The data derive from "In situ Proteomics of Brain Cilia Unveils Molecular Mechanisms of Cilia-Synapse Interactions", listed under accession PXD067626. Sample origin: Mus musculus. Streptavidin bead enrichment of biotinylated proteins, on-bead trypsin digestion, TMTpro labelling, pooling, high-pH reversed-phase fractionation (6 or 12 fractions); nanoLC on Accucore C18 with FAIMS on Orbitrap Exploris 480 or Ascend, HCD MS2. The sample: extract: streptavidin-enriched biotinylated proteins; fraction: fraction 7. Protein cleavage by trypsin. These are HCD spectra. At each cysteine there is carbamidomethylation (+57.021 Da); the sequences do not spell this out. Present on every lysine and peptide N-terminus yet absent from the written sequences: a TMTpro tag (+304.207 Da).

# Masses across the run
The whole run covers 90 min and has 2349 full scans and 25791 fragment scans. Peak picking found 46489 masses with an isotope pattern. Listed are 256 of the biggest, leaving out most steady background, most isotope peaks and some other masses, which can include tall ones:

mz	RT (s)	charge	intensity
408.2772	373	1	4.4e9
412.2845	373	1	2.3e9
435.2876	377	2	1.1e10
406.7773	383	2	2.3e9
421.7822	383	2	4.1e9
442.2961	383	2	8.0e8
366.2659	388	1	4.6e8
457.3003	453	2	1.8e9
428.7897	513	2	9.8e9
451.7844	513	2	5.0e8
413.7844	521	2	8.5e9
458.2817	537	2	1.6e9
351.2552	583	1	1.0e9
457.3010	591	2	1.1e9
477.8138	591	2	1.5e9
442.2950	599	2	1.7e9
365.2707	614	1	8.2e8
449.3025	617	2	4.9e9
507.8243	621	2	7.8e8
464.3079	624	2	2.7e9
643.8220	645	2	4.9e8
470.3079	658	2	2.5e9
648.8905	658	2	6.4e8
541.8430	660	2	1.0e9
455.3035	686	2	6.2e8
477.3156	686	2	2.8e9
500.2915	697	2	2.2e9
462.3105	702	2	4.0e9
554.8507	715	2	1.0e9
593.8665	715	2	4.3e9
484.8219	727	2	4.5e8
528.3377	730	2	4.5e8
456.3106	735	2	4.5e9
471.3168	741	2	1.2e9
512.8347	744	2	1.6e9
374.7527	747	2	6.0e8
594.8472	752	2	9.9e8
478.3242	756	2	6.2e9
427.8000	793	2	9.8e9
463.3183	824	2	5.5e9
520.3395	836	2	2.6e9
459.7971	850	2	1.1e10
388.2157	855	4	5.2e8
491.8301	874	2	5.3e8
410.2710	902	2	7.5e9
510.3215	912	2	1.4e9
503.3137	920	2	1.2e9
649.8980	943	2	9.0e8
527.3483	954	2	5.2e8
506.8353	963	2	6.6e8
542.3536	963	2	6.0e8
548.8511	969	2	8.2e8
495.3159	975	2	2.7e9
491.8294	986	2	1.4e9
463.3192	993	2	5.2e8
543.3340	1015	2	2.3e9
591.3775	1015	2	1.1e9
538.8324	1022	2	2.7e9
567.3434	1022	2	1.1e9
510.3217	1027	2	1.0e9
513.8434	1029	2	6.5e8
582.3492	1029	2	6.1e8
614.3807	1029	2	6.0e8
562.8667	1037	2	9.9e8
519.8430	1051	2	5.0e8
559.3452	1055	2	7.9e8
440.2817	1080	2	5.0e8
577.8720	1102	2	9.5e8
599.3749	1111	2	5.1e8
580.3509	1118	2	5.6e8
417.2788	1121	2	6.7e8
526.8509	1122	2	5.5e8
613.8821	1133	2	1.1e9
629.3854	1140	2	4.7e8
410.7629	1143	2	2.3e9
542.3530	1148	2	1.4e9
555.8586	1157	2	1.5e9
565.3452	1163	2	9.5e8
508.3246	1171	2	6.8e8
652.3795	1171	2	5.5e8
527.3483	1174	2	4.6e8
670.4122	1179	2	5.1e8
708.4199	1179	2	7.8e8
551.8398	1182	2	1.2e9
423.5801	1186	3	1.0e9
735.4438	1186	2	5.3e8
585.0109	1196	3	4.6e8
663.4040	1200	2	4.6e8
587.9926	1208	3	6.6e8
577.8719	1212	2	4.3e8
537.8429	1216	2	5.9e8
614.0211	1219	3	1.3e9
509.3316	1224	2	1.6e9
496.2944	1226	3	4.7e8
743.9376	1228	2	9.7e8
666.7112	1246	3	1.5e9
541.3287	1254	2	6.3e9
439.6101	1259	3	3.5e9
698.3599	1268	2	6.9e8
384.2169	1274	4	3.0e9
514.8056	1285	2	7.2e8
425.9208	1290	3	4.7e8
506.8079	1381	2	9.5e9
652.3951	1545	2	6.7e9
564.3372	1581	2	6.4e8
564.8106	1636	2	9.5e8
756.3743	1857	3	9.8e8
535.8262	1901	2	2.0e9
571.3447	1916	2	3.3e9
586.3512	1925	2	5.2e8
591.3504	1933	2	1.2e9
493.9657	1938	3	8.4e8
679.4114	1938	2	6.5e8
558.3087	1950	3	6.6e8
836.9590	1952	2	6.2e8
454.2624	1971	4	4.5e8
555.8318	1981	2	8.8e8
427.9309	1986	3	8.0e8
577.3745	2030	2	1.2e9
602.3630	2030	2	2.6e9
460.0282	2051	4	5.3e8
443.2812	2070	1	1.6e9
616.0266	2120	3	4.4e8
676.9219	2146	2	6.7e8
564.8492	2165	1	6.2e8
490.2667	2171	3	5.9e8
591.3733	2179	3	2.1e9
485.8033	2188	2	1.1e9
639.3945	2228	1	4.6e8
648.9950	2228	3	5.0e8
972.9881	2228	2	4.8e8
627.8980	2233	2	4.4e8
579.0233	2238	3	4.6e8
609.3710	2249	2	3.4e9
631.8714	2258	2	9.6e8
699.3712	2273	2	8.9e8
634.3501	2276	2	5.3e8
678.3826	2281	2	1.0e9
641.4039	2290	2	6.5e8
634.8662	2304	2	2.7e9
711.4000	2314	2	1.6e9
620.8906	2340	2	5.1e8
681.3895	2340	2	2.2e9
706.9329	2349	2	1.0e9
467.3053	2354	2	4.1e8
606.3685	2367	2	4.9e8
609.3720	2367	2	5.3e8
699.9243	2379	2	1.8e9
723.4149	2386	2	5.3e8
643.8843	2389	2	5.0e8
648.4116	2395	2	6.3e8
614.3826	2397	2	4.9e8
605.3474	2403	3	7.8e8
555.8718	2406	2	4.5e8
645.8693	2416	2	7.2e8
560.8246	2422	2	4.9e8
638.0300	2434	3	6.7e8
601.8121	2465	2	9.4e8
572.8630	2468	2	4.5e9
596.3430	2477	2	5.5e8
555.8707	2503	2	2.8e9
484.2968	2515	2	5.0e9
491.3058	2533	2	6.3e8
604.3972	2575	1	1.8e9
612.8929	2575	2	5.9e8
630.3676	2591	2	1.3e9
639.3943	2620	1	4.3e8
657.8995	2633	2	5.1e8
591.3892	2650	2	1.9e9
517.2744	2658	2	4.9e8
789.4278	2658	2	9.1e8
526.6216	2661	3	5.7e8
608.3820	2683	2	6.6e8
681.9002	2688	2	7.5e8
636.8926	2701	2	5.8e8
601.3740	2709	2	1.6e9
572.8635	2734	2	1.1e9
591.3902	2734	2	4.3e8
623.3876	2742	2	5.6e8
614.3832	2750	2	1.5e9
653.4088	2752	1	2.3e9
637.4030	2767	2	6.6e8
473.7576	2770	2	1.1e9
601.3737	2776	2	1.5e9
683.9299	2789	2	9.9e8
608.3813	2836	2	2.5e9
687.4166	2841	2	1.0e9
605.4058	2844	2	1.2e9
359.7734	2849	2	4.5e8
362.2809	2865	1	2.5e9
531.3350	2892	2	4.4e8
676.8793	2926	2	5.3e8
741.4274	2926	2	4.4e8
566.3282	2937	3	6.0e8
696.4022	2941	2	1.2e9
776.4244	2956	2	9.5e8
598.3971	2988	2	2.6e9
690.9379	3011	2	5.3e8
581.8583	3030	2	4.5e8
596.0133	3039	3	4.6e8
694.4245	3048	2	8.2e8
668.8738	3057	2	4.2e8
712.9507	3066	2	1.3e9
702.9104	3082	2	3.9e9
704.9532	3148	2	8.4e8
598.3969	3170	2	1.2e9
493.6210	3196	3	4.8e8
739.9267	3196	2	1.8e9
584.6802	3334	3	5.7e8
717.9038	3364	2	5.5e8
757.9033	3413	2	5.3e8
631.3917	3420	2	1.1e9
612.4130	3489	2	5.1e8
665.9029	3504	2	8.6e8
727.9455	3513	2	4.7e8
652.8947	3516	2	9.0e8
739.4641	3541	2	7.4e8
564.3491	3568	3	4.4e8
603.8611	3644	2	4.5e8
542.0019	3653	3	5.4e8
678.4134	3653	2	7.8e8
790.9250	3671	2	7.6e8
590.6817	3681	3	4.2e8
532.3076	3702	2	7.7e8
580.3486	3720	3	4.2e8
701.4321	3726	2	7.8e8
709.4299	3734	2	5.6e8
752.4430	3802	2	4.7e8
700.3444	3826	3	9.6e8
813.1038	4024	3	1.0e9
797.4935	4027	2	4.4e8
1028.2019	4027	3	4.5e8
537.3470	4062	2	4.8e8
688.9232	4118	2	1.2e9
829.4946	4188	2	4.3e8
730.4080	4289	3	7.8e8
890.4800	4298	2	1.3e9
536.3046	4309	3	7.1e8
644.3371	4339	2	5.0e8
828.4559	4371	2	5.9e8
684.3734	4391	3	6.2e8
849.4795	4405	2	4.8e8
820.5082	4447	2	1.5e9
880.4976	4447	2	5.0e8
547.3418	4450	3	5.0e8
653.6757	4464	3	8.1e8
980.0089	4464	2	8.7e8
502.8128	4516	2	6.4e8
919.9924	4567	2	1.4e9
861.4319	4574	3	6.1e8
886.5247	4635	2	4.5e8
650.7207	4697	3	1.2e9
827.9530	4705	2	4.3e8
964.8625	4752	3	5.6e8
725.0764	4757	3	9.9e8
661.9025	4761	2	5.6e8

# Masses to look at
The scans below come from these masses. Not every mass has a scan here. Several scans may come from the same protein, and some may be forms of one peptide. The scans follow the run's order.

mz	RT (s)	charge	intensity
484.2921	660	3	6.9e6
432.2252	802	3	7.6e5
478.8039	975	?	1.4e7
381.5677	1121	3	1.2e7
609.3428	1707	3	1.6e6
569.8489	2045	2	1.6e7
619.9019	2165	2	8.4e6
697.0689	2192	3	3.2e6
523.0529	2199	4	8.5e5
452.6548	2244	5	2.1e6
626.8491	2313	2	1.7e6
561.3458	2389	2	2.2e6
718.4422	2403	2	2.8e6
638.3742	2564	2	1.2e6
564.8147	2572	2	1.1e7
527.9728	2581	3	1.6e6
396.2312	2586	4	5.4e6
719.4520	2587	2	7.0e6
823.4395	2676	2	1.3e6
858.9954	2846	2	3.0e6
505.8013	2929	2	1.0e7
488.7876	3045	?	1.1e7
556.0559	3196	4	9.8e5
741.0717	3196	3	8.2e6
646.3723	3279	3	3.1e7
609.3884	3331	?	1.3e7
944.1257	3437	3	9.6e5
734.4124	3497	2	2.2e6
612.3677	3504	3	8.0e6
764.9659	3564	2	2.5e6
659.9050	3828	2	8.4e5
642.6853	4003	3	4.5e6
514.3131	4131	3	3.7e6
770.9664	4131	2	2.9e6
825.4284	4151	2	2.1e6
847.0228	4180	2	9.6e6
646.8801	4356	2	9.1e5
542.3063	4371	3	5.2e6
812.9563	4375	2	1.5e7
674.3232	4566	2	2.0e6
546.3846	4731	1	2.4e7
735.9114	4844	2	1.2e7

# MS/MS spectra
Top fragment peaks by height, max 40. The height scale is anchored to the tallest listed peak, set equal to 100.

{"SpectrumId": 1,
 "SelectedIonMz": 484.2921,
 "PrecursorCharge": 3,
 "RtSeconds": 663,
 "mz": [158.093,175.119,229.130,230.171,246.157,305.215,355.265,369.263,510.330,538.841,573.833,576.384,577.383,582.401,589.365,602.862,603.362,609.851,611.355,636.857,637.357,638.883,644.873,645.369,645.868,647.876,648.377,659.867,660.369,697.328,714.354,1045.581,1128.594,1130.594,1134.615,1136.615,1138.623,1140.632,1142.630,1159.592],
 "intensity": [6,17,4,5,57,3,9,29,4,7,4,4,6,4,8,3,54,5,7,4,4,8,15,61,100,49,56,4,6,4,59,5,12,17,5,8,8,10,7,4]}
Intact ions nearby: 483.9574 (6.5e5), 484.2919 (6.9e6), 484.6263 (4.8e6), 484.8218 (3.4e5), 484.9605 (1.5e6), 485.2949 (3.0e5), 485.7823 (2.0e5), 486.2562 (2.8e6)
Leading candidate: KPGGAGEAR
Confidence in the match: high
Other candidates: none in contention
Protein: 1-acyl-sn-glycerol-3-phosphate acyltransferase alpha (Agpat1, O35083)
Fragment matches:
158.093 → y1-17
175.119 → y1
229.130 → y2-17
246.157 → y2
305.215 → cleaved tag
369.263 → b1^2
510.330 → b5^2
538.841 → b6^2
603.362 → b7^2
638.883 → b8^2
697.328 → y8-17
714.354 → y8

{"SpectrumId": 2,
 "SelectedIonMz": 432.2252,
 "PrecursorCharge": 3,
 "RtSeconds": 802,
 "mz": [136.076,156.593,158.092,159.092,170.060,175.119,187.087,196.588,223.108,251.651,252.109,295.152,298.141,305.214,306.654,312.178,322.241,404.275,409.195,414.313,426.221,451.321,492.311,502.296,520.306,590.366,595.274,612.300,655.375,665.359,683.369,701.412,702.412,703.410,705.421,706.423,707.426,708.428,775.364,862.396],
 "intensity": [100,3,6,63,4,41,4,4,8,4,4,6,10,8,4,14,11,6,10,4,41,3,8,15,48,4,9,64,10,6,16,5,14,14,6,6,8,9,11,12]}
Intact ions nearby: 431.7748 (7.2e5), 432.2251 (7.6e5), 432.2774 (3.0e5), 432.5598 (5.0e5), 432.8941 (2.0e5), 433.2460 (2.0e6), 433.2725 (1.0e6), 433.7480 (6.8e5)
Leading candidate: QSYWNHR
Confidence in the match: high
Other candidates: none in contention
Protein: Chromodomain-helicase-DNA-binding protein 4 (Chd4, Q6PDQ2)
Fragment matches:
136.076 → imm Y
156.593 → y2^2
158.092 → y1-17
159.092 → imm W
175.119 → y1
252.109 → int(NH)
295.152 → y2-17
298.141 → y4-17^2
305.214 → cleaved tag
306.654 → y4^2
312.178 → y2
409.195 → y3-17
426.221 → y3
492.311 → a2
502.296 → b2-18
520.306 → b2
595.274 → y4-17
612.300 → y4
655.375 → a3
665.359 → b3-18
683.369 → b3
775.364 → y5
862.396 → y6

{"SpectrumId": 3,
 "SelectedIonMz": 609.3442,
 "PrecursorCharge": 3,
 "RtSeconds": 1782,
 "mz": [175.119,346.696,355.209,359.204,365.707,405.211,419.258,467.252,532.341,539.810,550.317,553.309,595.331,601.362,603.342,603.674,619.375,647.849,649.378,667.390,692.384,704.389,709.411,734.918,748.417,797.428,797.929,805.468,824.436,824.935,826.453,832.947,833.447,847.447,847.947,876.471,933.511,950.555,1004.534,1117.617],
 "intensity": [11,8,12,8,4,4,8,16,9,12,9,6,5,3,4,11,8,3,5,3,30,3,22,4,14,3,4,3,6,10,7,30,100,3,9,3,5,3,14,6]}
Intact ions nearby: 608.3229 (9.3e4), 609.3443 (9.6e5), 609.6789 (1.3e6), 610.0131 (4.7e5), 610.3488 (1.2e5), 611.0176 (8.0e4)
Leading candidate: NLSEQGALPPRPSR
Confidence in the match: high
Other candidates: none in contention
Protein: Cullin-9 (Cul9, Q80TT8)
Fragment matches:
175.119 → y1
346.696 → y6-17^2
355.209 → y6^2
359.204 → y3
419.258 → b1
532.341 → b2
539.810 → y10^2
595.331 → y5-17
601.362 → b3-18
603.342 → p-18^3
603.674 → p-17^3
619.375 → b3
647.849 → y12^2
692.384 → y6-17
704.389 → y13^2
709.411 → y6
748.417 → b4
805.468 → y7-17
826.453 → b13^2
876.471 → b5
950.555 → y9
1004.534 → b7
1117.617 → b8

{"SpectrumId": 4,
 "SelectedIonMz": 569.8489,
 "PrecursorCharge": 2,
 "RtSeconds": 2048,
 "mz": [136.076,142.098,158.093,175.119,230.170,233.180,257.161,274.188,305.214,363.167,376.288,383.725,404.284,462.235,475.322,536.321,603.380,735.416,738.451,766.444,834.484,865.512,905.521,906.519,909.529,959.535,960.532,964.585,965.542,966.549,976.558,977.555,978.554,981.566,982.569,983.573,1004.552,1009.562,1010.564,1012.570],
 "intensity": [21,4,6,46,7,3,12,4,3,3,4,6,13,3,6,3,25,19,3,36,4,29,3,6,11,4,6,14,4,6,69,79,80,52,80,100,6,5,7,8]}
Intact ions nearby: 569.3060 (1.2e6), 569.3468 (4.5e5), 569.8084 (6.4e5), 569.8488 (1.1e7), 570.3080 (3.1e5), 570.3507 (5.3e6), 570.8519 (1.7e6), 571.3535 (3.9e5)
Leading candidate: VAQYVVR
Confidence in the match: high
Other candidates: none in contention
Protein: Chromodomain-helicase-DNA-binding protein 4 (Chd4, Q6PDQ2) (or a close relative)
Fragment matches:
136.076 → imm Y
158.093 → y1-17
175.119 → y1
257.161 → y2-17
274.188 → y2
305.214 → cleaved tag
363.167 → int(AQY)
376.288 → a1
404.284 → b1
462.235 → int(AQYV)
475.322 → b2
536.321 → y4
603.380 → b3
735.416 → y6
738.451 → a4
766.444 → b4
865.512 → b5
964.585 → b6

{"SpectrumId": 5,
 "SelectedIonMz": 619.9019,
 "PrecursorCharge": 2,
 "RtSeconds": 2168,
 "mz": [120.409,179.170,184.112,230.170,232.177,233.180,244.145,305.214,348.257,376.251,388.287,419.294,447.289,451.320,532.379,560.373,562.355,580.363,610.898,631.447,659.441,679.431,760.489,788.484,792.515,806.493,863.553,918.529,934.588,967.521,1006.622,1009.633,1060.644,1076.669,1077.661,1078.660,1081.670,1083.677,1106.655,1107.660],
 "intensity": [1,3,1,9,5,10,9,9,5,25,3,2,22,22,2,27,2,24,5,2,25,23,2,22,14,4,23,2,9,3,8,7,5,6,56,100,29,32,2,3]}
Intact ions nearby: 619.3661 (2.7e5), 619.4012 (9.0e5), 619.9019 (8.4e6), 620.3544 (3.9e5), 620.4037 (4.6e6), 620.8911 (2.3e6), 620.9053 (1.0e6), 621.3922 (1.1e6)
Leading candidate: unidentified

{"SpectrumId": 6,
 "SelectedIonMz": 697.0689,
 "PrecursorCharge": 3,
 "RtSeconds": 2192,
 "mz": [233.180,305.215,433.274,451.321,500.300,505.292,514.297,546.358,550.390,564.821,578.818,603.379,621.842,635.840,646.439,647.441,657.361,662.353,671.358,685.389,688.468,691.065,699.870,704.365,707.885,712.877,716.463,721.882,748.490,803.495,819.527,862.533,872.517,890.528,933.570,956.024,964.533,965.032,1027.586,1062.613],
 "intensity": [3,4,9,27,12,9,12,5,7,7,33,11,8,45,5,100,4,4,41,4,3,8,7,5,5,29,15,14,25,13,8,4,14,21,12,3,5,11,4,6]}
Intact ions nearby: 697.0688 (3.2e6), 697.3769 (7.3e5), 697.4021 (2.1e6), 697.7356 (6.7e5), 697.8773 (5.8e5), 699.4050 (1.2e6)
Leading candidate: QLGISSHENATPVK
Confidence in the match: high
Other candidates: none in contention
Protein: WD repeat and FYVE domain-containing protein 3 (Wdfy3, Q6VNB8)
Fragment matches:
305.215 → cleaved tag
433.274 → b1
451.321 → y1
505.292 → b7-18^2
514.297 → b7^2
546.358 → b2
550.390 → y2
578.818 → b8^2
603.379 → b3
635.840 → b9^2
647.441 → y3
662.353 → b10-18^2
671.358 → b10^2
688.468 → a4
691.065 → p-18^3
712.877 → b11-18^2
716.463 → b4
721.882 → b11^2
748.490 → y4
803.495 → b5
819.527 → y5
862.533 → a6
872.517 → b6-18
890.528 → b6
933.570 → y6
1027.586 → b7
1062.613 → y7

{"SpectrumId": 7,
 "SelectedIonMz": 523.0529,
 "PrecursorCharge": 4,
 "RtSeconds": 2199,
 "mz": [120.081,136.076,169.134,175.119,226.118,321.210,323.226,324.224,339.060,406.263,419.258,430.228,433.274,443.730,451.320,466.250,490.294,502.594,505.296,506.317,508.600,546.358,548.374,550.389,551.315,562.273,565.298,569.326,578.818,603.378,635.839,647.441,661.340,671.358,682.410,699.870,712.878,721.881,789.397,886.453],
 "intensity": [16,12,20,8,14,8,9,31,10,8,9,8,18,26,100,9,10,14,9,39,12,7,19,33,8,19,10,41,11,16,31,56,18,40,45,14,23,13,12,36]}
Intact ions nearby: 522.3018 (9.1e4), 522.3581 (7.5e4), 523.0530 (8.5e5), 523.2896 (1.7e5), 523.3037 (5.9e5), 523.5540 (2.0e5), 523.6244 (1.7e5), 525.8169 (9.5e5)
Same neutral mass as scan 6, at another charge and at about the same time. Recurring here: that scan's b3, b8^2, b9^2, b10^2, b11^2, y1, y2 and y3.
Leading candidate: QLGISSHENATPVK
Confidence in the match: high
Other candidates: none in contention
Protein: WD repeat and FYVE domain-containing protein 3 (Wdfy3, Q6VNB8)
Fragment matches:
324.224 → y3^2
433.274 → b1
451.320 → y1
505.296 → b7-18^2
546.358 → b2
550.389 → y2
578.818 → b8^2
603.378 → b3
635.839 → b9^2
647.441 → y3
671.358 → b10^2
712.878 → b11-18^2
721.881 → b11^2

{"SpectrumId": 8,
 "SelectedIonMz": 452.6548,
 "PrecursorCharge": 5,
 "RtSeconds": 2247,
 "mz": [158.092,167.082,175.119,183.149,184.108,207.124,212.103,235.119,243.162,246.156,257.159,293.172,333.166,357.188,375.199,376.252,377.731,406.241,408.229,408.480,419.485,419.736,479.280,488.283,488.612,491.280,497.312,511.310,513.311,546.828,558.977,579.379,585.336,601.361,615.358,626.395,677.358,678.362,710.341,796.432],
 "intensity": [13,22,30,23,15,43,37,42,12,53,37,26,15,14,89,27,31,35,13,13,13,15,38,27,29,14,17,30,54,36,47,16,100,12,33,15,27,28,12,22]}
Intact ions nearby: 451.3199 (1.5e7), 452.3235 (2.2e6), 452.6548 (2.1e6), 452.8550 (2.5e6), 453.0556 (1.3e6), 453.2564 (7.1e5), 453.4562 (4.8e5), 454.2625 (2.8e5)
Leading candidate: AHLQGPLAHPHPNPIEAR
Confidence in the match: high
Other candidates: none in contention
Protein: WD repeat and FYVE domain-containing protein 3 (Wdfy3, Q6VNB8)
Fragment matches:
158.092 → y1-17
175.119 → y1
184.108 → int(PN-28)
207.124 → int(HP-28)
212.103 → int(PN)
235.119 → int(HP)
246.156 → y2
257.159 → b2^2
293.172 → y5^2
357.188 → y3-18
375.199 → y3
376.252 → b1
377.731 → b4^2
406.241 → b5^2
488.283 → y4
488.612 → b11^3
511.310 → b7^2
513.311 → b2
546.828 → b8^2
558.977 → b13^3
585.336 → y5
615.358 → b9^2
626.395 → b3
796.432 → y7

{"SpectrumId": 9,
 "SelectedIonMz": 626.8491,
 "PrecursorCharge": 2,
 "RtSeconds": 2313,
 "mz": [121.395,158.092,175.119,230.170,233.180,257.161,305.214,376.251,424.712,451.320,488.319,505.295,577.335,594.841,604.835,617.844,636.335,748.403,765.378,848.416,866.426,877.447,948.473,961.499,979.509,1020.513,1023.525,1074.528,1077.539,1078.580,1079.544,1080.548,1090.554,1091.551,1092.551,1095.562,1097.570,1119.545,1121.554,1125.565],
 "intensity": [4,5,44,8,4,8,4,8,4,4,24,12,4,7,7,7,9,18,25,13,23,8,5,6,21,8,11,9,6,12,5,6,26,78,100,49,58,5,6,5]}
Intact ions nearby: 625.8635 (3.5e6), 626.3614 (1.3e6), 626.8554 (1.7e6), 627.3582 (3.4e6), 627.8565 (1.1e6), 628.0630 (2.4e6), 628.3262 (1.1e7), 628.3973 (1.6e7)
Leading candidate: AEMETLVR
Confidence in the match: high
Other candidates: none in contention
Protein: Dihydropyrimidinase-related protein 5 (Dpysl5, Q9EQF6)
Fragment matches:
158.092 → y1-17
175.119 → y1
257.161 → y2-17
305.214 → cleaved tag
376.251 → b1
488.319 → y4
505.295 → b2
617.844 → p-18^2
636.335 → b3
748.403 → y6
765.378 → b4
848.416 → b5-18
866.426 → b5
877.447 → y7
961.499 → b6-18
979.509 → b6
1078.580 → b7

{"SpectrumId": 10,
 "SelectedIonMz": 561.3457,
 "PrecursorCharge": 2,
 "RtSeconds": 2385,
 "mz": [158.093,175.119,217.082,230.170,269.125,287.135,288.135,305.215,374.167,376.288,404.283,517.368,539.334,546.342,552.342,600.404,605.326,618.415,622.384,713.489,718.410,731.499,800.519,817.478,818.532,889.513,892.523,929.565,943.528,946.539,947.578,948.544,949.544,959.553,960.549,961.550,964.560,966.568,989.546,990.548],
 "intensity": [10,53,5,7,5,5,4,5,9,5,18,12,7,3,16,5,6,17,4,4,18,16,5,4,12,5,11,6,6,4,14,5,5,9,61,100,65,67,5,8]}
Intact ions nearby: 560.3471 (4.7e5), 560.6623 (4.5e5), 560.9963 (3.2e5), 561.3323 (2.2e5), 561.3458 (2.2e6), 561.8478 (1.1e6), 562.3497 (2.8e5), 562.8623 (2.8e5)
Leading candidate: VLTLSER
Confidence in the match: high
Other candidates: none in contention
Protein: Mitochondrial fission factor (Mff, Q6PCP5)
Fragment matches:
158.093 → y1-17
175.119 → y1
287.135 → y2-17
305.215 → cleaved tag
374.167 → y3-17
376.288 → a1
404.283 → b1
517.368 → b2
552.342 → p-18^2
600.404 → b3-18
605.326 → y5
618.415 → b3
713.489 → b4-18
718.410 → y6
731.499 → b4
800.519 → b5-18
818.532 → b5
929.565 → b6-18
947.578 → b6

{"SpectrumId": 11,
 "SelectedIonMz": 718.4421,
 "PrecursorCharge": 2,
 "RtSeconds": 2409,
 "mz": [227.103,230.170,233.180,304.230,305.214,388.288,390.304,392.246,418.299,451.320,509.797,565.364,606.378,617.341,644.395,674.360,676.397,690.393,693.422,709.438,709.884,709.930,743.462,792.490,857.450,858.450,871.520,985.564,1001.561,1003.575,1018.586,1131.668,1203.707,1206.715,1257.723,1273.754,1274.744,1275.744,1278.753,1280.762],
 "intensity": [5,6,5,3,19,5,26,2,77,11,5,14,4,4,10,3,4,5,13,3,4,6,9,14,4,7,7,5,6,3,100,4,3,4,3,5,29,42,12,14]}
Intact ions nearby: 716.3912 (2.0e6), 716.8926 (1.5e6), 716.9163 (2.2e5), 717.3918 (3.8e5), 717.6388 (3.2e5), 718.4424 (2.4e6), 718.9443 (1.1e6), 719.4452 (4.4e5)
Leading candidate: LPEVQNK
Confidence in the match: high
Other candidates: none in contention
Protein: WD repeat and FYVE domain-containing protein 3 (Wdfy3, Q6VNB8)
Fragment matches:
227.103 → int(PE)
305.214 → cleaved tag
390.304 → a1
418.299 → b1
451.320 → y1
509.797 → y6^2
565.364 → y2
644.395 → b3
676.397 → y3-17
693.422 → y3
709.438 → p-18^2
709.930 → p-17^2
743.462 → b4
792.490 → y4
871.520 → b5
985.564 → b6
1001.561 → y6-17
1018.586 → y6

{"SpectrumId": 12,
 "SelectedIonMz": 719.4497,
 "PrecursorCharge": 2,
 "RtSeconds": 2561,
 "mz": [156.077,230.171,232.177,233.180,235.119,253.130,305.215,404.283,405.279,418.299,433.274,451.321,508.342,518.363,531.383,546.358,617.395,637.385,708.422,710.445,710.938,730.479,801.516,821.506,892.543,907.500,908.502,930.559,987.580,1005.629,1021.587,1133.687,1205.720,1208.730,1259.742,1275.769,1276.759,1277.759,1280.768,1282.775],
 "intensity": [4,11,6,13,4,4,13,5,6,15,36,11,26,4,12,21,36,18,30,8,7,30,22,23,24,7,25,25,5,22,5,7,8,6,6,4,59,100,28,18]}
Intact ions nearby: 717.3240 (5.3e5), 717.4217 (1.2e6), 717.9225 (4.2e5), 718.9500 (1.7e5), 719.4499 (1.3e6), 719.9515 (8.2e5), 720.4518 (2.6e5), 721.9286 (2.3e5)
Leading candidate: QLALAEGK
Confidence in the match: high
Other candidates: none in contention
Protein: Methionine--tRNA ligase, cytoplasmic (Mars1, Q68FL6)
Fragment matches:
305.215 → cleaved tag
405.279 → a1
433.274 → b1
451.321 → y1
508.342 → y2
518.363 → a2
546.358 → b2
617.395 → b3
637.385 → y3
708.422 → y4
710.445 → p-18^2
710.938 → p-17^2
730.479 → b4
801.516 → b5
821.506 → y5
892.543 → y6
930.559 → b6
987.580 → b7
1005.629 → y7

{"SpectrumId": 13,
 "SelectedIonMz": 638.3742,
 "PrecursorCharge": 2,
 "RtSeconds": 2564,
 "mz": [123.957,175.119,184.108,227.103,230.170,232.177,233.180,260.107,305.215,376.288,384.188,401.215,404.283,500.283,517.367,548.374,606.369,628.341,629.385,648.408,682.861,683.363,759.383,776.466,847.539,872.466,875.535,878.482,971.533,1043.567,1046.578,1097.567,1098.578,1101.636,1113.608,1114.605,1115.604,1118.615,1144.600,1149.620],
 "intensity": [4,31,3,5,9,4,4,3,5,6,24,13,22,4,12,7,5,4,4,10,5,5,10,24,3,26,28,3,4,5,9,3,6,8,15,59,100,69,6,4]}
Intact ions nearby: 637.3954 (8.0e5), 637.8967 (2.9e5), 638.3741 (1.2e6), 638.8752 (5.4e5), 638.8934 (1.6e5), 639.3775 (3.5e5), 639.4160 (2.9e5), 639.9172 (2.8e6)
Leading candidate: VIMQVPER
Confidence in the match: high
Other candidates: none in contention
Protein: Mitochondrial fission factor (Mff, Q6PCP5)
Fragment matches:
175.119 → y1
305.215 → cleaved tag
376.288 → a1
384.188 → y3-17
401.215 → y3
404.283 → b1
500.283 → y4
517.367 → b2
628.341 → y5
648.408 → b3
759.383 → y6
776.466 → b4
847.539 → a5
872.466 → y7
875.535 → b5
1101.636 → b7

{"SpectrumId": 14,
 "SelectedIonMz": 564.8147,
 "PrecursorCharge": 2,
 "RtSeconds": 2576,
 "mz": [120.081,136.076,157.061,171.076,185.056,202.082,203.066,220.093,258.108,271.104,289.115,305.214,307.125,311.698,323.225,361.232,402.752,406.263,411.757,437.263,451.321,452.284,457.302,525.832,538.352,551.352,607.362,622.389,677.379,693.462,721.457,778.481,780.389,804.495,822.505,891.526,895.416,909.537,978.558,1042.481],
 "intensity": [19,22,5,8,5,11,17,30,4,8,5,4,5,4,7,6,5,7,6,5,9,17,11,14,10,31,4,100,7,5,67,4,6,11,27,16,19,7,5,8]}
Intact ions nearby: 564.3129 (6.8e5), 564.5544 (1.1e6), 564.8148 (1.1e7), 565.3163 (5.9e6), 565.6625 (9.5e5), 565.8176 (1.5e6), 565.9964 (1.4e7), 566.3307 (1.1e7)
Leading candidate: FVAVTSSN
Confidence in the match: high
Other candidates: none in contention
Protein: Dihydropyrimidinase-related protein 5 (Dpysl5, Q9EQF6)
Fragment matches:
120.081 → imm F
202.082 → y2-18
203.066 → y2-17
220.093 → y2
289.115 → y3-18
305.214 → cleaved tag
307.125 → y3
452.284 → b1
551.352 → b2
622.389 → b3
693.462 → a4
721.457 → b4
804.495 → b5-18
822.505 → b5
891.526 → b6-18
909.537 → b6
978.558 → b7-18

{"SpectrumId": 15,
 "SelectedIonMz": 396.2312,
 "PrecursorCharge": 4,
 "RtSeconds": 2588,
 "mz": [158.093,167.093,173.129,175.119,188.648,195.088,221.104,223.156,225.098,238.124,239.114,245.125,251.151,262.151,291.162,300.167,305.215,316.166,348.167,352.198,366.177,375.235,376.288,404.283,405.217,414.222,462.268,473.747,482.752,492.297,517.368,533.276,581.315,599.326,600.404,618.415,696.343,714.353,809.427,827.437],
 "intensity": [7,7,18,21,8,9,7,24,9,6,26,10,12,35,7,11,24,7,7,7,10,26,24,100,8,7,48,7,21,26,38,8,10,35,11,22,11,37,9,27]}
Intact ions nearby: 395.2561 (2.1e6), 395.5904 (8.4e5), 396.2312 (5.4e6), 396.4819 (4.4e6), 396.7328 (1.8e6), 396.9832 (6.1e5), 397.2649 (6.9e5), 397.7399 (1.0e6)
Leading candidate: VLTHIDHSLSR
Confidence in the match: high
Other candidates: none in contention
Protein: Methionine--tRNA ligase, cytoplasmic (Mars1, Q68FL6)
Fragment matches:
158.093 → y1-17
175.119 → y1
221.104 → int(TH-18)
223.156 → int(HI-28)
225.098 → int(HS)
239.114 → int(TH)
245.125 → y2-17
251.151 → int(HI)
262.151 → y2
291.162 → y5-18^2
300.167 → y5^2
305.215 → cleaved tag
352.198 → int(LTH)
366.177 → int(HID)
375.235 → y3
376.288 → a1
404.283 → b1
405.217 → y7-18^2
414.222 → y7^2
462.268 → y4
473.747 → y8-18^2
482.752 → y8^2
492.297 → b6^2
517.368 → b2
533.276 → y9^2
581.315 → y5-18
599.326 → y5
600.404 → b3-18
618.415 → b3
696.343 → y6-18
714.353 → y6
809.427 → y7-18
827.437 → y7

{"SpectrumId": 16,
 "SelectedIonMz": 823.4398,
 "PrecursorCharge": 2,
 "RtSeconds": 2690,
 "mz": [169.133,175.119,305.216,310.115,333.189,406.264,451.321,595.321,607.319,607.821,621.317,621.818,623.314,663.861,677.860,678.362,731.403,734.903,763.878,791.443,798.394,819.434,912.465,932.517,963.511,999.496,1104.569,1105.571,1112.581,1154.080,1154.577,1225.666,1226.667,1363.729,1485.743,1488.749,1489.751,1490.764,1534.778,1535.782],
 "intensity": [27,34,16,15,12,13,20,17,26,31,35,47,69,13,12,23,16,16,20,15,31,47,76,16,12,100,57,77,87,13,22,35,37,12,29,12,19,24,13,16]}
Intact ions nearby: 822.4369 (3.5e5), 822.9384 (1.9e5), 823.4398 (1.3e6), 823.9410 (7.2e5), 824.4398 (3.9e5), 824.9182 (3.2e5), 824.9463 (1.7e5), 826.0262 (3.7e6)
Leading candidate: SYQDFYSK
Confidence in the match: low
Other candidates: none in contention
Protein: 1-acyl-sn-glycerol-3-phosphate acyltransferase alpha (Agpat1, O35083), if the peptide is right
Fragment matches:
305.216 → cleaved tag
451.321 → y1
798.394 → b4
963.511 → y5

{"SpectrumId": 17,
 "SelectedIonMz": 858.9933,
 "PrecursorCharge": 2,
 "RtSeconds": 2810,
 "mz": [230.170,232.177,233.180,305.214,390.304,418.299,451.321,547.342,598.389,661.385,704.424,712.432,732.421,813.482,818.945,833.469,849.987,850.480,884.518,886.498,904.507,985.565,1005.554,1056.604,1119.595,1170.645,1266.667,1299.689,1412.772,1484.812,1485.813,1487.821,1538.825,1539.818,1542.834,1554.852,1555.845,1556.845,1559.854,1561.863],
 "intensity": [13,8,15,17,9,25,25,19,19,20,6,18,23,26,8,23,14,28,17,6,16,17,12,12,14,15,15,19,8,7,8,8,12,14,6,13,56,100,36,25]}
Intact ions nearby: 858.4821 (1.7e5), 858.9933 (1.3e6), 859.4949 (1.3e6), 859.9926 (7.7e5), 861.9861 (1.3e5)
Leading candidate: LENATATNFK
Confidence in the match: high
Other candidates: none in contention
Protein: Testis-expressed protein 10 (Tex10, Q3URQ0)
Fragment matches:
305.214 → cleaved tag
390.304 → a1
418.299 → b1
451.321 → y1
547.342 → b2
598.389 → y2
661.385 → b3
704.424 → a4
712.432 → y3
732.421 → b4
813.482 → y4
833.469 → b5
849.987 → p-18^2
850.480 → p-17^2
884.518 → y5
886.498 → b6-18
904.507 → b6
985.565 → y6
1005.554 → b7
1056.604 → y7
1119.595 → b8
1170.645 → y8
1266.667 → b9
1299.689 → y9

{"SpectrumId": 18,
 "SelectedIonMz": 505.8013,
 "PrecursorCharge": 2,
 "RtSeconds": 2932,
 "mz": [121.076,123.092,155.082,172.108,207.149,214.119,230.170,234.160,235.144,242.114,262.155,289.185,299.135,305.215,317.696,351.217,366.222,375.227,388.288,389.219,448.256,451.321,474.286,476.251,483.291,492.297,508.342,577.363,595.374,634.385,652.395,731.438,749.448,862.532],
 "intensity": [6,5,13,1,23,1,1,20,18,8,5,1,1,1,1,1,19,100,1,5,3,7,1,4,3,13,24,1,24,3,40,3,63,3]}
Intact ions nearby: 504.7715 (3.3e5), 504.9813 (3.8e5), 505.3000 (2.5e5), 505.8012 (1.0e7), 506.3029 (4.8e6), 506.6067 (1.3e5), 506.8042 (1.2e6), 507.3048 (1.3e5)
Leading candidate: unknown

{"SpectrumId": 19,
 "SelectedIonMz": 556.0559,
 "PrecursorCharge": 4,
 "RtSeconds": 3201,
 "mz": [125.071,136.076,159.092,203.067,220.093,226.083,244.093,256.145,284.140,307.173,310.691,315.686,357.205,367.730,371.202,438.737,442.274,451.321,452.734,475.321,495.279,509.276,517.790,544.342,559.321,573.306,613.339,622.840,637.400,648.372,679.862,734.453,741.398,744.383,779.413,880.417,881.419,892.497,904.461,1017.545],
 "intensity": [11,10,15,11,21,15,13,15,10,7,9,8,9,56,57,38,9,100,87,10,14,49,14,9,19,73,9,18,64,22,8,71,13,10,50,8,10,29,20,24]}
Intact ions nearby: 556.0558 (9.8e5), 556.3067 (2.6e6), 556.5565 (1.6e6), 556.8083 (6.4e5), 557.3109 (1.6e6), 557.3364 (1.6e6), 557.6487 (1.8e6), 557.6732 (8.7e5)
Leading candidate: HGNQYIQVNEPWK
Confidence in the match: high
Other candidates: none in contention
Protein: Methionine--tRNA ligase, cytoplasmic (Mars1, Q68FL6)
Fragment matches:
136.076 → imm Y
159.092 → imm W
226.083 → int(NE-18)
244.093 → int(NE)
256.145 → int(PW-28)
284.140 → int(PW)
307.173 → b3^2
310.691 → y2-17^2
367.730 → y3^2
371.202 → b4^2
442.274 → b1
451.321 → y1
452.734 → b5^2
509.276 → b6^2
573.306 → b7^2
613.339 → b3
622.840 → b8^2
637.400 → y2
679.862 → b9^2
734.453 → y3
741.398 → b4
744.383 → b10^2
904.461 → b5
1017.545 → b6

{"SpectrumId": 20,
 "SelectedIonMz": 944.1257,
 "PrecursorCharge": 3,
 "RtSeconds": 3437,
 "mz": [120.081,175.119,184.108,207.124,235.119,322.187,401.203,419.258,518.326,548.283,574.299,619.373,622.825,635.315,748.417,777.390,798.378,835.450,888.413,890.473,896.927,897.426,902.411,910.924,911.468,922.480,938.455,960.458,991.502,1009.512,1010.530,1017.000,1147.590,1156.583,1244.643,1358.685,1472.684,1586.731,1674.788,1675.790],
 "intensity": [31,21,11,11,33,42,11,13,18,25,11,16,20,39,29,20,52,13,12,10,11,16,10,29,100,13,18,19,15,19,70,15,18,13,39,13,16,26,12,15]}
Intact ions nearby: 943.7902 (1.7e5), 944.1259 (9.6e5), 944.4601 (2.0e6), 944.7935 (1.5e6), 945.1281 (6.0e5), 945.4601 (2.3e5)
Leading candidate: NVTESSSFSGGDNPHVLYSPEFR
Confidence in the match: high
Other candidates: none in contention
Protein: Myelin-associated glycoprotein (Mag, P20917)
Fragment matches:
120.081 → imm F
175.119 → y1
207.124 → int(PH-28)
235.119 → int(PH)
322.187 → y2
419.258 → b1
518.326 → b2
548.283 → y4
574.299 → y9^2
619.373 → b3
622.825 → y10^2
635.315 → y5
748.417 → b4
798.378 → y6
835.450 → b5
902.411 → b15-17^2
910.924 → b15^2
911.468 → y7
922.480 → b6
938.455 → p-17^3
960.458 → b16^2
991.502 → b7-18
1009.512 → b7
1010.530 → y8
1017.000 → b17^2
1147.590 → y9
1156.583 → b8
1244.643 → y10
1358.685 → y11
1472.684 → b12
1586.731 → b13
1674.788 → y15
1675.790 → y15 13C

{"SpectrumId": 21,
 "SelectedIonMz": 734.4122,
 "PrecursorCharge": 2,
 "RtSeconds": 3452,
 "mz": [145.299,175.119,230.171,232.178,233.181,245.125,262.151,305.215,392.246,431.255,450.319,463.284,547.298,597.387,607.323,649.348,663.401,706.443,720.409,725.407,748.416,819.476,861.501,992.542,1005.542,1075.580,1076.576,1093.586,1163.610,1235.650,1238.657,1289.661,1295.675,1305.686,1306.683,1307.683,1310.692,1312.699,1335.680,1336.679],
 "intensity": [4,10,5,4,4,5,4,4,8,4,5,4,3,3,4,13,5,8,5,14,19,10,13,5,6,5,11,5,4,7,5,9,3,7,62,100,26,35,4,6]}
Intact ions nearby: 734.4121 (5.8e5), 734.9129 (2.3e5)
Leading candidate: SAGEVLMTISR
Confidence in the match: high
Other candidates: none in contention
Protein: WD repeat and FYVE domain-containing protein 3 (Wdfy3, Q6VNB8)
Fragment matches:
175.119 → y1
245.125 → y2-17
262.151 → y2
305.215 → cleaved tag
392.246 → b1
463.284 → b2
607.323 → y5
649.348 → b4
720.409 → y6
725.407 → p-18^2
748.416 → b5
819.476 → y7
861.501 → b6
992.542 → b7
1005.542 → y9
1075.580 → b8-18
1076.576 → y10
1093.586 → b8

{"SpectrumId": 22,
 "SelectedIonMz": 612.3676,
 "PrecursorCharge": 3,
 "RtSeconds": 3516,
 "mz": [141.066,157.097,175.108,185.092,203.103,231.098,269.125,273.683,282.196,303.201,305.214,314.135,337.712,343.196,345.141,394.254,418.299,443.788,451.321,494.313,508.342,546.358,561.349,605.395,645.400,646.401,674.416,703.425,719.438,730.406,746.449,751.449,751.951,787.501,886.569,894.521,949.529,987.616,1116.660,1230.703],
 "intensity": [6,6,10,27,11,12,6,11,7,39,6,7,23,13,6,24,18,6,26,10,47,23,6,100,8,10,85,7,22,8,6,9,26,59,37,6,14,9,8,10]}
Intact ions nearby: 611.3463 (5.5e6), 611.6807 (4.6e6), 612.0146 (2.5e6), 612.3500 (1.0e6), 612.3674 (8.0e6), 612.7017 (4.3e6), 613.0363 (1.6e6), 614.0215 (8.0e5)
Leading candidate: LQQLVTENPGK
Confidence in the match: high
Other candidates: none in contention
Protein: Nucleotidyltransferase MB21D2 (Mb21d2, D3Z742)
Fragment matches:
203.103 → int(TE-28)
231.098 → int(TE)
269.125 → int(NPG)
303.201 → y3^2
305.214 → cleaved tag
345.141 → int(TEN)
418.299 → b1
451.321 → y1
508.342 → y2
546.358 → b2
605.395 → y3
674.416 → b3
719.438 → y4
787.501 → b4
886.569 → b5
949.529 → y6
987.616 → b6
1116.660 → b7
1230.703 → b8

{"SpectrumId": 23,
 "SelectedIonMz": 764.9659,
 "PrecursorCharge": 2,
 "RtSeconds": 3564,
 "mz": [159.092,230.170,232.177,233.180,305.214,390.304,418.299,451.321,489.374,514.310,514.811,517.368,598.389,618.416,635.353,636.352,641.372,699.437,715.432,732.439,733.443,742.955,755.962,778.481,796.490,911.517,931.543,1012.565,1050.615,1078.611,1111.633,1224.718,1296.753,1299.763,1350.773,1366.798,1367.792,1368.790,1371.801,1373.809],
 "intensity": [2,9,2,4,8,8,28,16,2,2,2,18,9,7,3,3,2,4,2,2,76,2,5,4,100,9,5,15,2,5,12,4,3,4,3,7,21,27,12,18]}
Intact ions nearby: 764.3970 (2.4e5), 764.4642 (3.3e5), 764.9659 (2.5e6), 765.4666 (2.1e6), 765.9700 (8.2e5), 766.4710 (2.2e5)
Leading candidate: LVTDPTFK
Confidence in the match: fairly high
Other candidates: none in contention
Protein: Presequence protease, mitochondrial (Pitrm1, Q8K411)
Fragment matches:
305.214 → cleaved tag
390.304 → a1
418.299 → b1
451.321 → y1
489.374 → a2
517.368 → b2
598.389 → y2
618.416 → b3
699.437 → y3
715.432 → b4-18
733.443 → b4
755.962 → p-18^2
778.481 → y4-18
796.490 → y4
911.517 → y5
931.543 → b6
1012.565 → y6
1050.615 → a7
1078.611 → b7
1111.633 → y7

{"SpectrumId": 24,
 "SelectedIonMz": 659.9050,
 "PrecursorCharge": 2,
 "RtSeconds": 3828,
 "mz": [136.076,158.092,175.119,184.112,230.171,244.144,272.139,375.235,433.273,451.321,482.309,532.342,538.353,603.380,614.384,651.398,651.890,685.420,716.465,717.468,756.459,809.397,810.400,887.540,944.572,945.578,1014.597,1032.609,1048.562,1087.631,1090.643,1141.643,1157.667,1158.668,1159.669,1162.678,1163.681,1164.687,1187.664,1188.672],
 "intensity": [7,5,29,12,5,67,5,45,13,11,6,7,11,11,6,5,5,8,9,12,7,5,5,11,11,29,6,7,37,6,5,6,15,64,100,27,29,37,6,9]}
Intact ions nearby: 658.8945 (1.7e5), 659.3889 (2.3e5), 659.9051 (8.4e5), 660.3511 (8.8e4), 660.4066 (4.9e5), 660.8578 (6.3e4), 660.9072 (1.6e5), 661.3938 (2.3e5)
Leading candidate: QVALLDSLR
Confidence in the match: high
Other candidates: none in contention
Protein: WD repeat and FYVE domain-containing protein 3 (Wdfy3, Q6VNB8)
Fragment matches:
158.092 → y1-17
175.119 → y1
375.235 → y3
433.273 → b1
532.342 → b2
603.380 → b3
716.465 → b4
944.572 → b6

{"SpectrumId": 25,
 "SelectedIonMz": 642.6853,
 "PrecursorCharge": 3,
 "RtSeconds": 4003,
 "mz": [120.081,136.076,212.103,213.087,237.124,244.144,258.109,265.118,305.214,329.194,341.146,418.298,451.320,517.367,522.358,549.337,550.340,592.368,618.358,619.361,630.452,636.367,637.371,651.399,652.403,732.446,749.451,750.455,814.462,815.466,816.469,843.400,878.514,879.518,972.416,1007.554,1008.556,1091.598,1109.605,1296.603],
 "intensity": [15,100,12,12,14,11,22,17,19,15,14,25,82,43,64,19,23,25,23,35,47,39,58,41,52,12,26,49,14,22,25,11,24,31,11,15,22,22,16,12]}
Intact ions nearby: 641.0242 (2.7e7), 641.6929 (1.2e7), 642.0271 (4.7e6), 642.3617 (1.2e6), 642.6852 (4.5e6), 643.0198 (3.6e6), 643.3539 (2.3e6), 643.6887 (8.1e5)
Leading candidate: LVIPGGIDTSTHFHQ
Confidence in the match: low
Other candidates: none in contention
Protein: Dihydropyrimidinase-related protein 5 (Dpysl5, Q9EQF6), if the peptide is right
Fragment matches:
120.081 → imm F
305.214 → cleaved tag
418.298 → b1
517.367 → b2
630.452 → b3
972.416 → y8
1296.603 → y12

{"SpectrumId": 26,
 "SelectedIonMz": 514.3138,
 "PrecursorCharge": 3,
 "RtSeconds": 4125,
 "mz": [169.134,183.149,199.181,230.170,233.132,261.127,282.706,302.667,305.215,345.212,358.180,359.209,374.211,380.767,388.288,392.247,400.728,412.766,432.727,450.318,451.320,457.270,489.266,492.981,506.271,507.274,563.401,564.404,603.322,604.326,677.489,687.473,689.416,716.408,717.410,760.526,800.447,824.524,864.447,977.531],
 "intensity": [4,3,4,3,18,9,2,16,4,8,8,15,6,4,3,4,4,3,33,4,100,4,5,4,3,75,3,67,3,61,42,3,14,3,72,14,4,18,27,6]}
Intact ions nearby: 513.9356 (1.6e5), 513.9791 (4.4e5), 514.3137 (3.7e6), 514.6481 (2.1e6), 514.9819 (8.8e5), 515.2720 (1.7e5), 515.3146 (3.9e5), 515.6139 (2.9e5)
Leading candidate: SDPIM[Oxidation]LLK
Confidence in the match: high
Other candidates: none in contention
Protein: Pyruvate dehydrogenase E1 component subunit alpha, somatic form, mitochondrial (Pdha1, P35486)
Fragment matches:
233.132 → int(IM[Oxidation]-28)
261.127 → int(IM[Oxidation])
282.706 → y2^2
305.215 → cleaved tag
358.180 → int(PIM[Oxidation])
374.211 → int(IM[Oxidation]L)
380.767 → y4-64^2
392.247 → b1
412.766 → y4^2
451.320 → y1
489.266 → b2-18
492.981 → p-64^3
507.274 → b2
564.404 → y2
604.326 → b3
677.489 → y3
689.416 → a4
717.410 → b4
760.526 → y4-64
800.447 → b5-64
824.524 → y4
864.447 → b5
977.531 → b6

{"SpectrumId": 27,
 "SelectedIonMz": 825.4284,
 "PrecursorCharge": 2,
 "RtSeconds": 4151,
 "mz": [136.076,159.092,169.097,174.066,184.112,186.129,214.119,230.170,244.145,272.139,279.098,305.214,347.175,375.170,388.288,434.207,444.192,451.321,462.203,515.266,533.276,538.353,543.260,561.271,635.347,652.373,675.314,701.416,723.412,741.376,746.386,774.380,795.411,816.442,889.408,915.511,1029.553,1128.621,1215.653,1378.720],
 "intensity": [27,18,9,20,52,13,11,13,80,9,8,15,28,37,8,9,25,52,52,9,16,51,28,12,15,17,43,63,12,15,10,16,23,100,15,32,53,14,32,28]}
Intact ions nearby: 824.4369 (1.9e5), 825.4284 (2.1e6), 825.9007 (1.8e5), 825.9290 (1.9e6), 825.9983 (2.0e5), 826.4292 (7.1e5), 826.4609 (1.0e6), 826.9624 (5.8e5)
Leading candidate: no confident match

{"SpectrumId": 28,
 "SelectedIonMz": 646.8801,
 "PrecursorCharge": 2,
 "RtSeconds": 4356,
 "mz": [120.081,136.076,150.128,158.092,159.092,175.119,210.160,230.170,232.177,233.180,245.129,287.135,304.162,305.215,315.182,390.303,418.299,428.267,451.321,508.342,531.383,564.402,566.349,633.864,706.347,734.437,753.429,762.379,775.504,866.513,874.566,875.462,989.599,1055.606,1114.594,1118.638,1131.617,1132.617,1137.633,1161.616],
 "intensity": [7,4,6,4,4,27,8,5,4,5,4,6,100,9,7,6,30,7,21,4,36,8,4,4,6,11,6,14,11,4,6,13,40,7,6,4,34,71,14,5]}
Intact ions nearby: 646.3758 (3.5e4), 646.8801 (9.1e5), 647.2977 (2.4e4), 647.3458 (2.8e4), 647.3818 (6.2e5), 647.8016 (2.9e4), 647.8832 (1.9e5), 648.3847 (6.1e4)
Leading candidate: LLPFVDER
Confidence in the match: high
Other candidates: none in contention
Protein: 5'-3' exoribonuclease 2 (Xrn2, Q9DBR1)
Fragment matches:
120.081 → imm F
158.092 → y1-17
175.119 → y1
245.129 → int(PF)
287.135 → y2-17
304.162 → y2
305.215 → cleaved tag
390.303 → a1
418.299 → b1
531.383 → b2
762.379 → y6
775.504 → b4
874.566 → b5
875.462 → y7
989.599 → b6
1118.638 → b7

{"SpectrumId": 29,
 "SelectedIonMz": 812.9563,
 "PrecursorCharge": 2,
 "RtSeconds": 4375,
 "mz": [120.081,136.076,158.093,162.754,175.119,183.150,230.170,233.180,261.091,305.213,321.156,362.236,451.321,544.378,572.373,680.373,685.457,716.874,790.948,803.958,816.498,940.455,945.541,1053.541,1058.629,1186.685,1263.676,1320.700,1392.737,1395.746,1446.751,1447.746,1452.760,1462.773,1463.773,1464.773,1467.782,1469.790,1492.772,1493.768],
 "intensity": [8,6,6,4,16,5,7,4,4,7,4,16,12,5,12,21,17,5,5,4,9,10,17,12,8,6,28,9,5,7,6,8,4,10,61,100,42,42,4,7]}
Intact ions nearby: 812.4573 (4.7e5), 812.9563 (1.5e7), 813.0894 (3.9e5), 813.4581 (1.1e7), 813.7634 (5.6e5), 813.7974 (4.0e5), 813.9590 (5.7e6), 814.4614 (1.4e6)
Leading candidate: GPILMELQTYR
Confidence in the match: high
Other candidates: none in contention
Protein: Pyruvate dehydrogenase E1 component subunit alpha, somatic form, mitochondrial (Pdha1, P35486)
Fragment matches:
136.076 → imm Y
158.093 → y1-17
175.119 → y1
305.213 → cleaved tag
321.156 → y2-17
362.236 → b1
544.378 → a3
572.373 → b3
680.373 → y5
685.457 → b4
803.958 → p-18^2
816.498 → b5
940.455 → y7
945.541 → b6
1053.541 → y8
1058.629 → b7
1186.685 → b8
1263.676 → y10

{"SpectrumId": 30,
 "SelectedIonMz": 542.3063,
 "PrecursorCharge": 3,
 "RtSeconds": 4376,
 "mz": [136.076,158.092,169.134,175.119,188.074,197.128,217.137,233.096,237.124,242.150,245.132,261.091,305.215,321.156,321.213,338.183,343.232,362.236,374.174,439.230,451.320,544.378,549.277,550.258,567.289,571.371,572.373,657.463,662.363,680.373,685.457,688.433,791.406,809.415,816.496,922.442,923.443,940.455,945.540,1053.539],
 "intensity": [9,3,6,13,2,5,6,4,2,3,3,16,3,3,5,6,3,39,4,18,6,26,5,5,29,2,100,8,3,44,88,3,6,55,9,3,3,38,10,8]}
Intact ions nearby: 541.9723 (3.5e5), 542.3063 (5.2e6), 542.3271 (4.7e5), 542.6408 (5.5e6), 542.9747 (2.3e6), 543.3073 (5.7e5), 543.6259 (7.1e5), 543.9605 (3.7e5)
Same neutral mass as scan 29, in a different charge state and at about the same time. Recurring here: that scan's b3, b4, b5, b6, y1, y5, y7 and y8.
Leading candidate: GPILMELQTYR
Confidence in the match: high
Other candidates: none in contention
Protein: Pyruvate dehydrogenase E1 component subunit alpha, somatic form, mitochondrial (Pdha1, P35486)
Fragment matches:
136.076 → imm Y
158.092 → y1-17
175.119 → y1
217.137 → int(LM-28)
233.096 → int(ME-28)
242.150 → int(LQ)
245.132 → int(LM)
261.091 → int(ME)
305.215 → cleaved tag
321.156 → y2-17
338.183 → y2
362.236 → b1
374.174 → int(LME)
439.230 → y3
544.378 → a3
549.277 → y4-18
550.258 → y4-17
567.289 → y4
572.373 → b3
657.463 → a4
662.363 → y5-18
680.373 → y5
685.457 → b4
791.406 → y6-18
809.415 → y6
816.496 → b5
922.442 → y7-18
940.455 → y7
945.540 → b6
1053.539 → y8

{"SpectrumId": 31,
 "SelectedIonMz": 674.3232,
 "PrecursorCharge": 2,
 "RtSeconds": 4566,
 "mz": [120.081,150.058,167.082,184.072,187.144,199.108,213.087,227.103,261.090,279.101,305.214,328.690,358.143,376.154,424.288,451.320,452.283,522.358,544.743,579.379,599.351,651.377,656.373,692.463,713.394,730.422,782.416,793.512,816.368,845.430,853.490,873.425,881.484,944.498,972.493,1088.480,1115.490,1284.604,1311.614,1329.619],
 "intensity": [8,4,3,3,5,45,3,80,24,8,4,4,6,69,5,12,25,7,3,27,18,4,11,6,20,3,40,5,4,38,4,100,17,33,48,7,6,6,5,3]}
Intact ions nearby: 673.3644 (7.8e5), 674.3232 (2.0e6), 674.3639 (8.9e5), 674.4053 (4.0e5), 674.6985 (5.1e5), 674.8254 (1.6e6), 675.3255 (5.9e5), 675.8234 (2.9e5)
Leading candidate: FFGGCVPEM
Confidence in the match: high
Other candidates: none in contention
Protein: Methionine--tRNA ligase, cytoplasmic (Mars1, Q68FL6)
Fragment matches:
120.081 → imm F
150.058 → y1
199.108 → int(PE-28)
227.103 → int(PE)
261.090 → y2-18
279.101 → y2
305.214 → cleaved tag
358.143 → y3-18
376.154 → y3
424.288 → a1
452.283 → b1
599.351 → b2
656.373 → b3
713.394 → b4
845.430 → a5
873.425 → b5
944.498 → a6
972.493 → b6

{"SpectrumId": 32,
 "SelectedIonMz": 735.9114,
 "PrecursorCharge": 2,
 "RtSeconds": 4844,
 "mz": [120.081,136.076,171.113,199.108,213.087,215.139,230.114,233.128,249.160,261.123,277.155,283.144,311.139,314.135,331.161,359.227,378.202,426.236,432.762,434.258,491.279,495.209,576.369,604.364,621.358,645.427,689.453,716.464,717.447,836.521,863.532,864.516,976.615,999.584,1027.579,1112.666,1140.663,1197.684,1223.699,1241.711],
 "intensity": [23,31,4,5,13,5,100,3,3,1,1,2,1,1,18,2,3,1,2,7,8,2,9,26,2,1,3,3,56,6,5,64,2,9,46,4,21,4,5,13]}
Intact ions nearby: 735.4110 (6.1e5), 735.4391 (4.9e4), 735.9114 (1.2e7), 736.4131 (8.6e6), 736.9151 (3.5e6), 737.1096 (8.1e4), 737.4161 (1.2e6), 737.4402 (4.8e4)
Leading candidate: EGILFYITPN
Confidence in the match: high
Other candidates: none in contention
Protein: Sodium- and chloride-dependent GABA transporter 1 (Slc6a1, P31648)
Fragment matches:
120.081 → imm F
136.076 → imm Y
171.113 → int(GI)
199.108 → int(TP)
213.087 → y2-17
215.139 → int(IT)
230.114 → y2
249.160 → int(YI-28)
277.155 → int(YI)
283.144 → int(FY-28)
311.139 → int(FY)
314.135 → y3-17
331.161 → y3
378.202 → int(YIT)
426.236 → y4-18
434.258 → b1
491.279 → b2
576.369 → a3
604.364 → b3
689.453 → a4
717.447 → b4
836.521 → a5
864.516 → b5
999.584 → a6
1027.579 → b6
1112.666 → a7
1140.663 → b7
1223.699 → b8-18
1241.711 → b8

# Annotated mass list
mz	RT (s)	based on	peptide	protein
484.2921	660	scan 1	KPGGAGEAR	Agpat1
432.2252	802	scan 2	QSYWNHR	Chd4
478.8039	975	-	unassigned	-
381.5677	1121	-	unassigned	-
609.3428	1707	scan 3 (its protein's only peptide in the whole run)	NLSEQGALPPRPSR	Cul9 (rests on one peptide)
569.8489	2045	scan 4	VAQYVVR	Chd4 (or a close relative)
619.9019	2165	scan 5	unassigned	-
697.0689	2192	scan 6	QLGISSHENATPVK	Wdfy3
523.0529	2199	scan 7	QLGISSHENATPVK	Wdfy3
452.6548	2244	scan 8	AHLQGPLAHPHPNPIEAR	Wdfy3
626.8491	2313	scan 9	AEMETLVR	Dpysl5
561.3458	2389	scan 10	VLTLSER	Mff
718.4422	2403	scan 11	LPEVQNK	Wdfy3
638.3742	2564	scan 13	VIMQVPER	Mff
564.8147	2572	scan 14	FVAVTSSN	Dpysl5
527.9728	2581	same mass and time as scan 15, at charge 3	VLTHIDHSLSR	Mars1
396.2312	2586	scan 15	VLTHIDHSLSR	Mars1
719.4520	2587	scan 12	QLALAEGK	Mars1
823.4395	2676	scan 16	SYQDFYSK (uncertain)	Agpat1, if the peptide is right
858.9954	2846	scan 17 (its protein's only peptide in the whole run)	LENATATNFK	Tex10 (rests on one peptide)
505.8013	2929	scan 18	unassigned	-
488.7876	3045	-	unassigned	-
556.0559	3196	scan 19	HGNQYIQVNEPWK	Mars1
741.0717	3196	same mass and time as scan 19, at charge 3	HGNQYIQVNEPWK	Mars1
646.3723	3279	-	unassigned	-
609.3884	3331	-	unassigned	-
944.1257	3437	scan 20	NVTESSSFSGGDNPHVLYSPEFR	Mag
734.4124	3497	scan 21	SAGEVLMTISR	Wdfy3
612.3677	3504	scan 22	LQQLVTENPGK	Mb21d2
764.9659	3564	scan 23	LVTDPTFK	Pitrm1
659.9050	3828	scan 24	QVALLDSLR	Wdfy3
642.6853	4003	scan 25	LVIPGGIDTSTHFHQ (uncertain)	Dpysl5, if the peptide is right
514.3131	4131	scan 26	SDPIM[Oxidation]LLK	Pdha1
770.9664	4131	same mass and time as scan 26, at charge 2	SDPIM[Oxidation]LLK	Pdha1
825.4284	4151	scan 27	unassigned	-
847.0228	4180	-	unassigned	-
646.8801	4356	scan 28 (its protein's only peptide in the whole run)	LLPFVDER	Xrn2 (rests on one peptide)
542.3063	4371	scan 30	GPILMELQTYR	Pdha1
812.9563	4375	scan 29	GPILMELQTYR	Pdha1
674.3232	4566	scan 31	FFGGCVPEM	Mars1
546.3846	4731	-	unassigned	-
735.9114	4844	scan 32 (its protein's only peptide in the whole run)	EGILFYITPN	Slc6a1 (rests on one peptide)

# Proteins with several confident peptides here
- Scans 2 and 4: 2 peptides of Chromodomain-helicase-DNA-binding protein 4 (Chd4, Q6PDQ2). These scans cover residues 662-668 and 1275-1281 of its 1915 residues. 1 of the peptides could also come from a close relative.
- Scans 6, 7, 8, 11, 21 and 24: 5 peptides of WD repeat and FYVE domain-containing protein 3 (Wdfy3, Q6VNB8). These scans cover residues 234-244, 437-443, 1354-1367, 2113-2121 and 3340-3357 of its 3508 residues.
- Scans 9 and 14: 2 peptides of Dihydropyrimidinase-related protein 5 (Dpysl5, Q9EQF6). These scans cover residues 143-150 and 373-380 of its 564 residues. Scan 25 may belong here too.
- Scans 10 and 13: 2 peptides of Mitochondrial fission factor (Mff, Q6PCP5). These scans cover residues 49-56 and 93-99 of its 291 residues.
- Scans 12, 15, 19 and 31: 4 peptides of Methionine--tRNA ligase, cytoplasmic (Mars1, Q68FL6). These scans cover residues 120-130, 666-674, 716-728 and 884-891 of its 902 residues.
- Scans 26, 29 and 30: 2 peptides of Pyruvate dehydrogenase E1 component subunit alpha, somatic form, mitochondrial (Pdha1, P35486). These scans cover residues 278-288 and 314-321 of its 390 residues.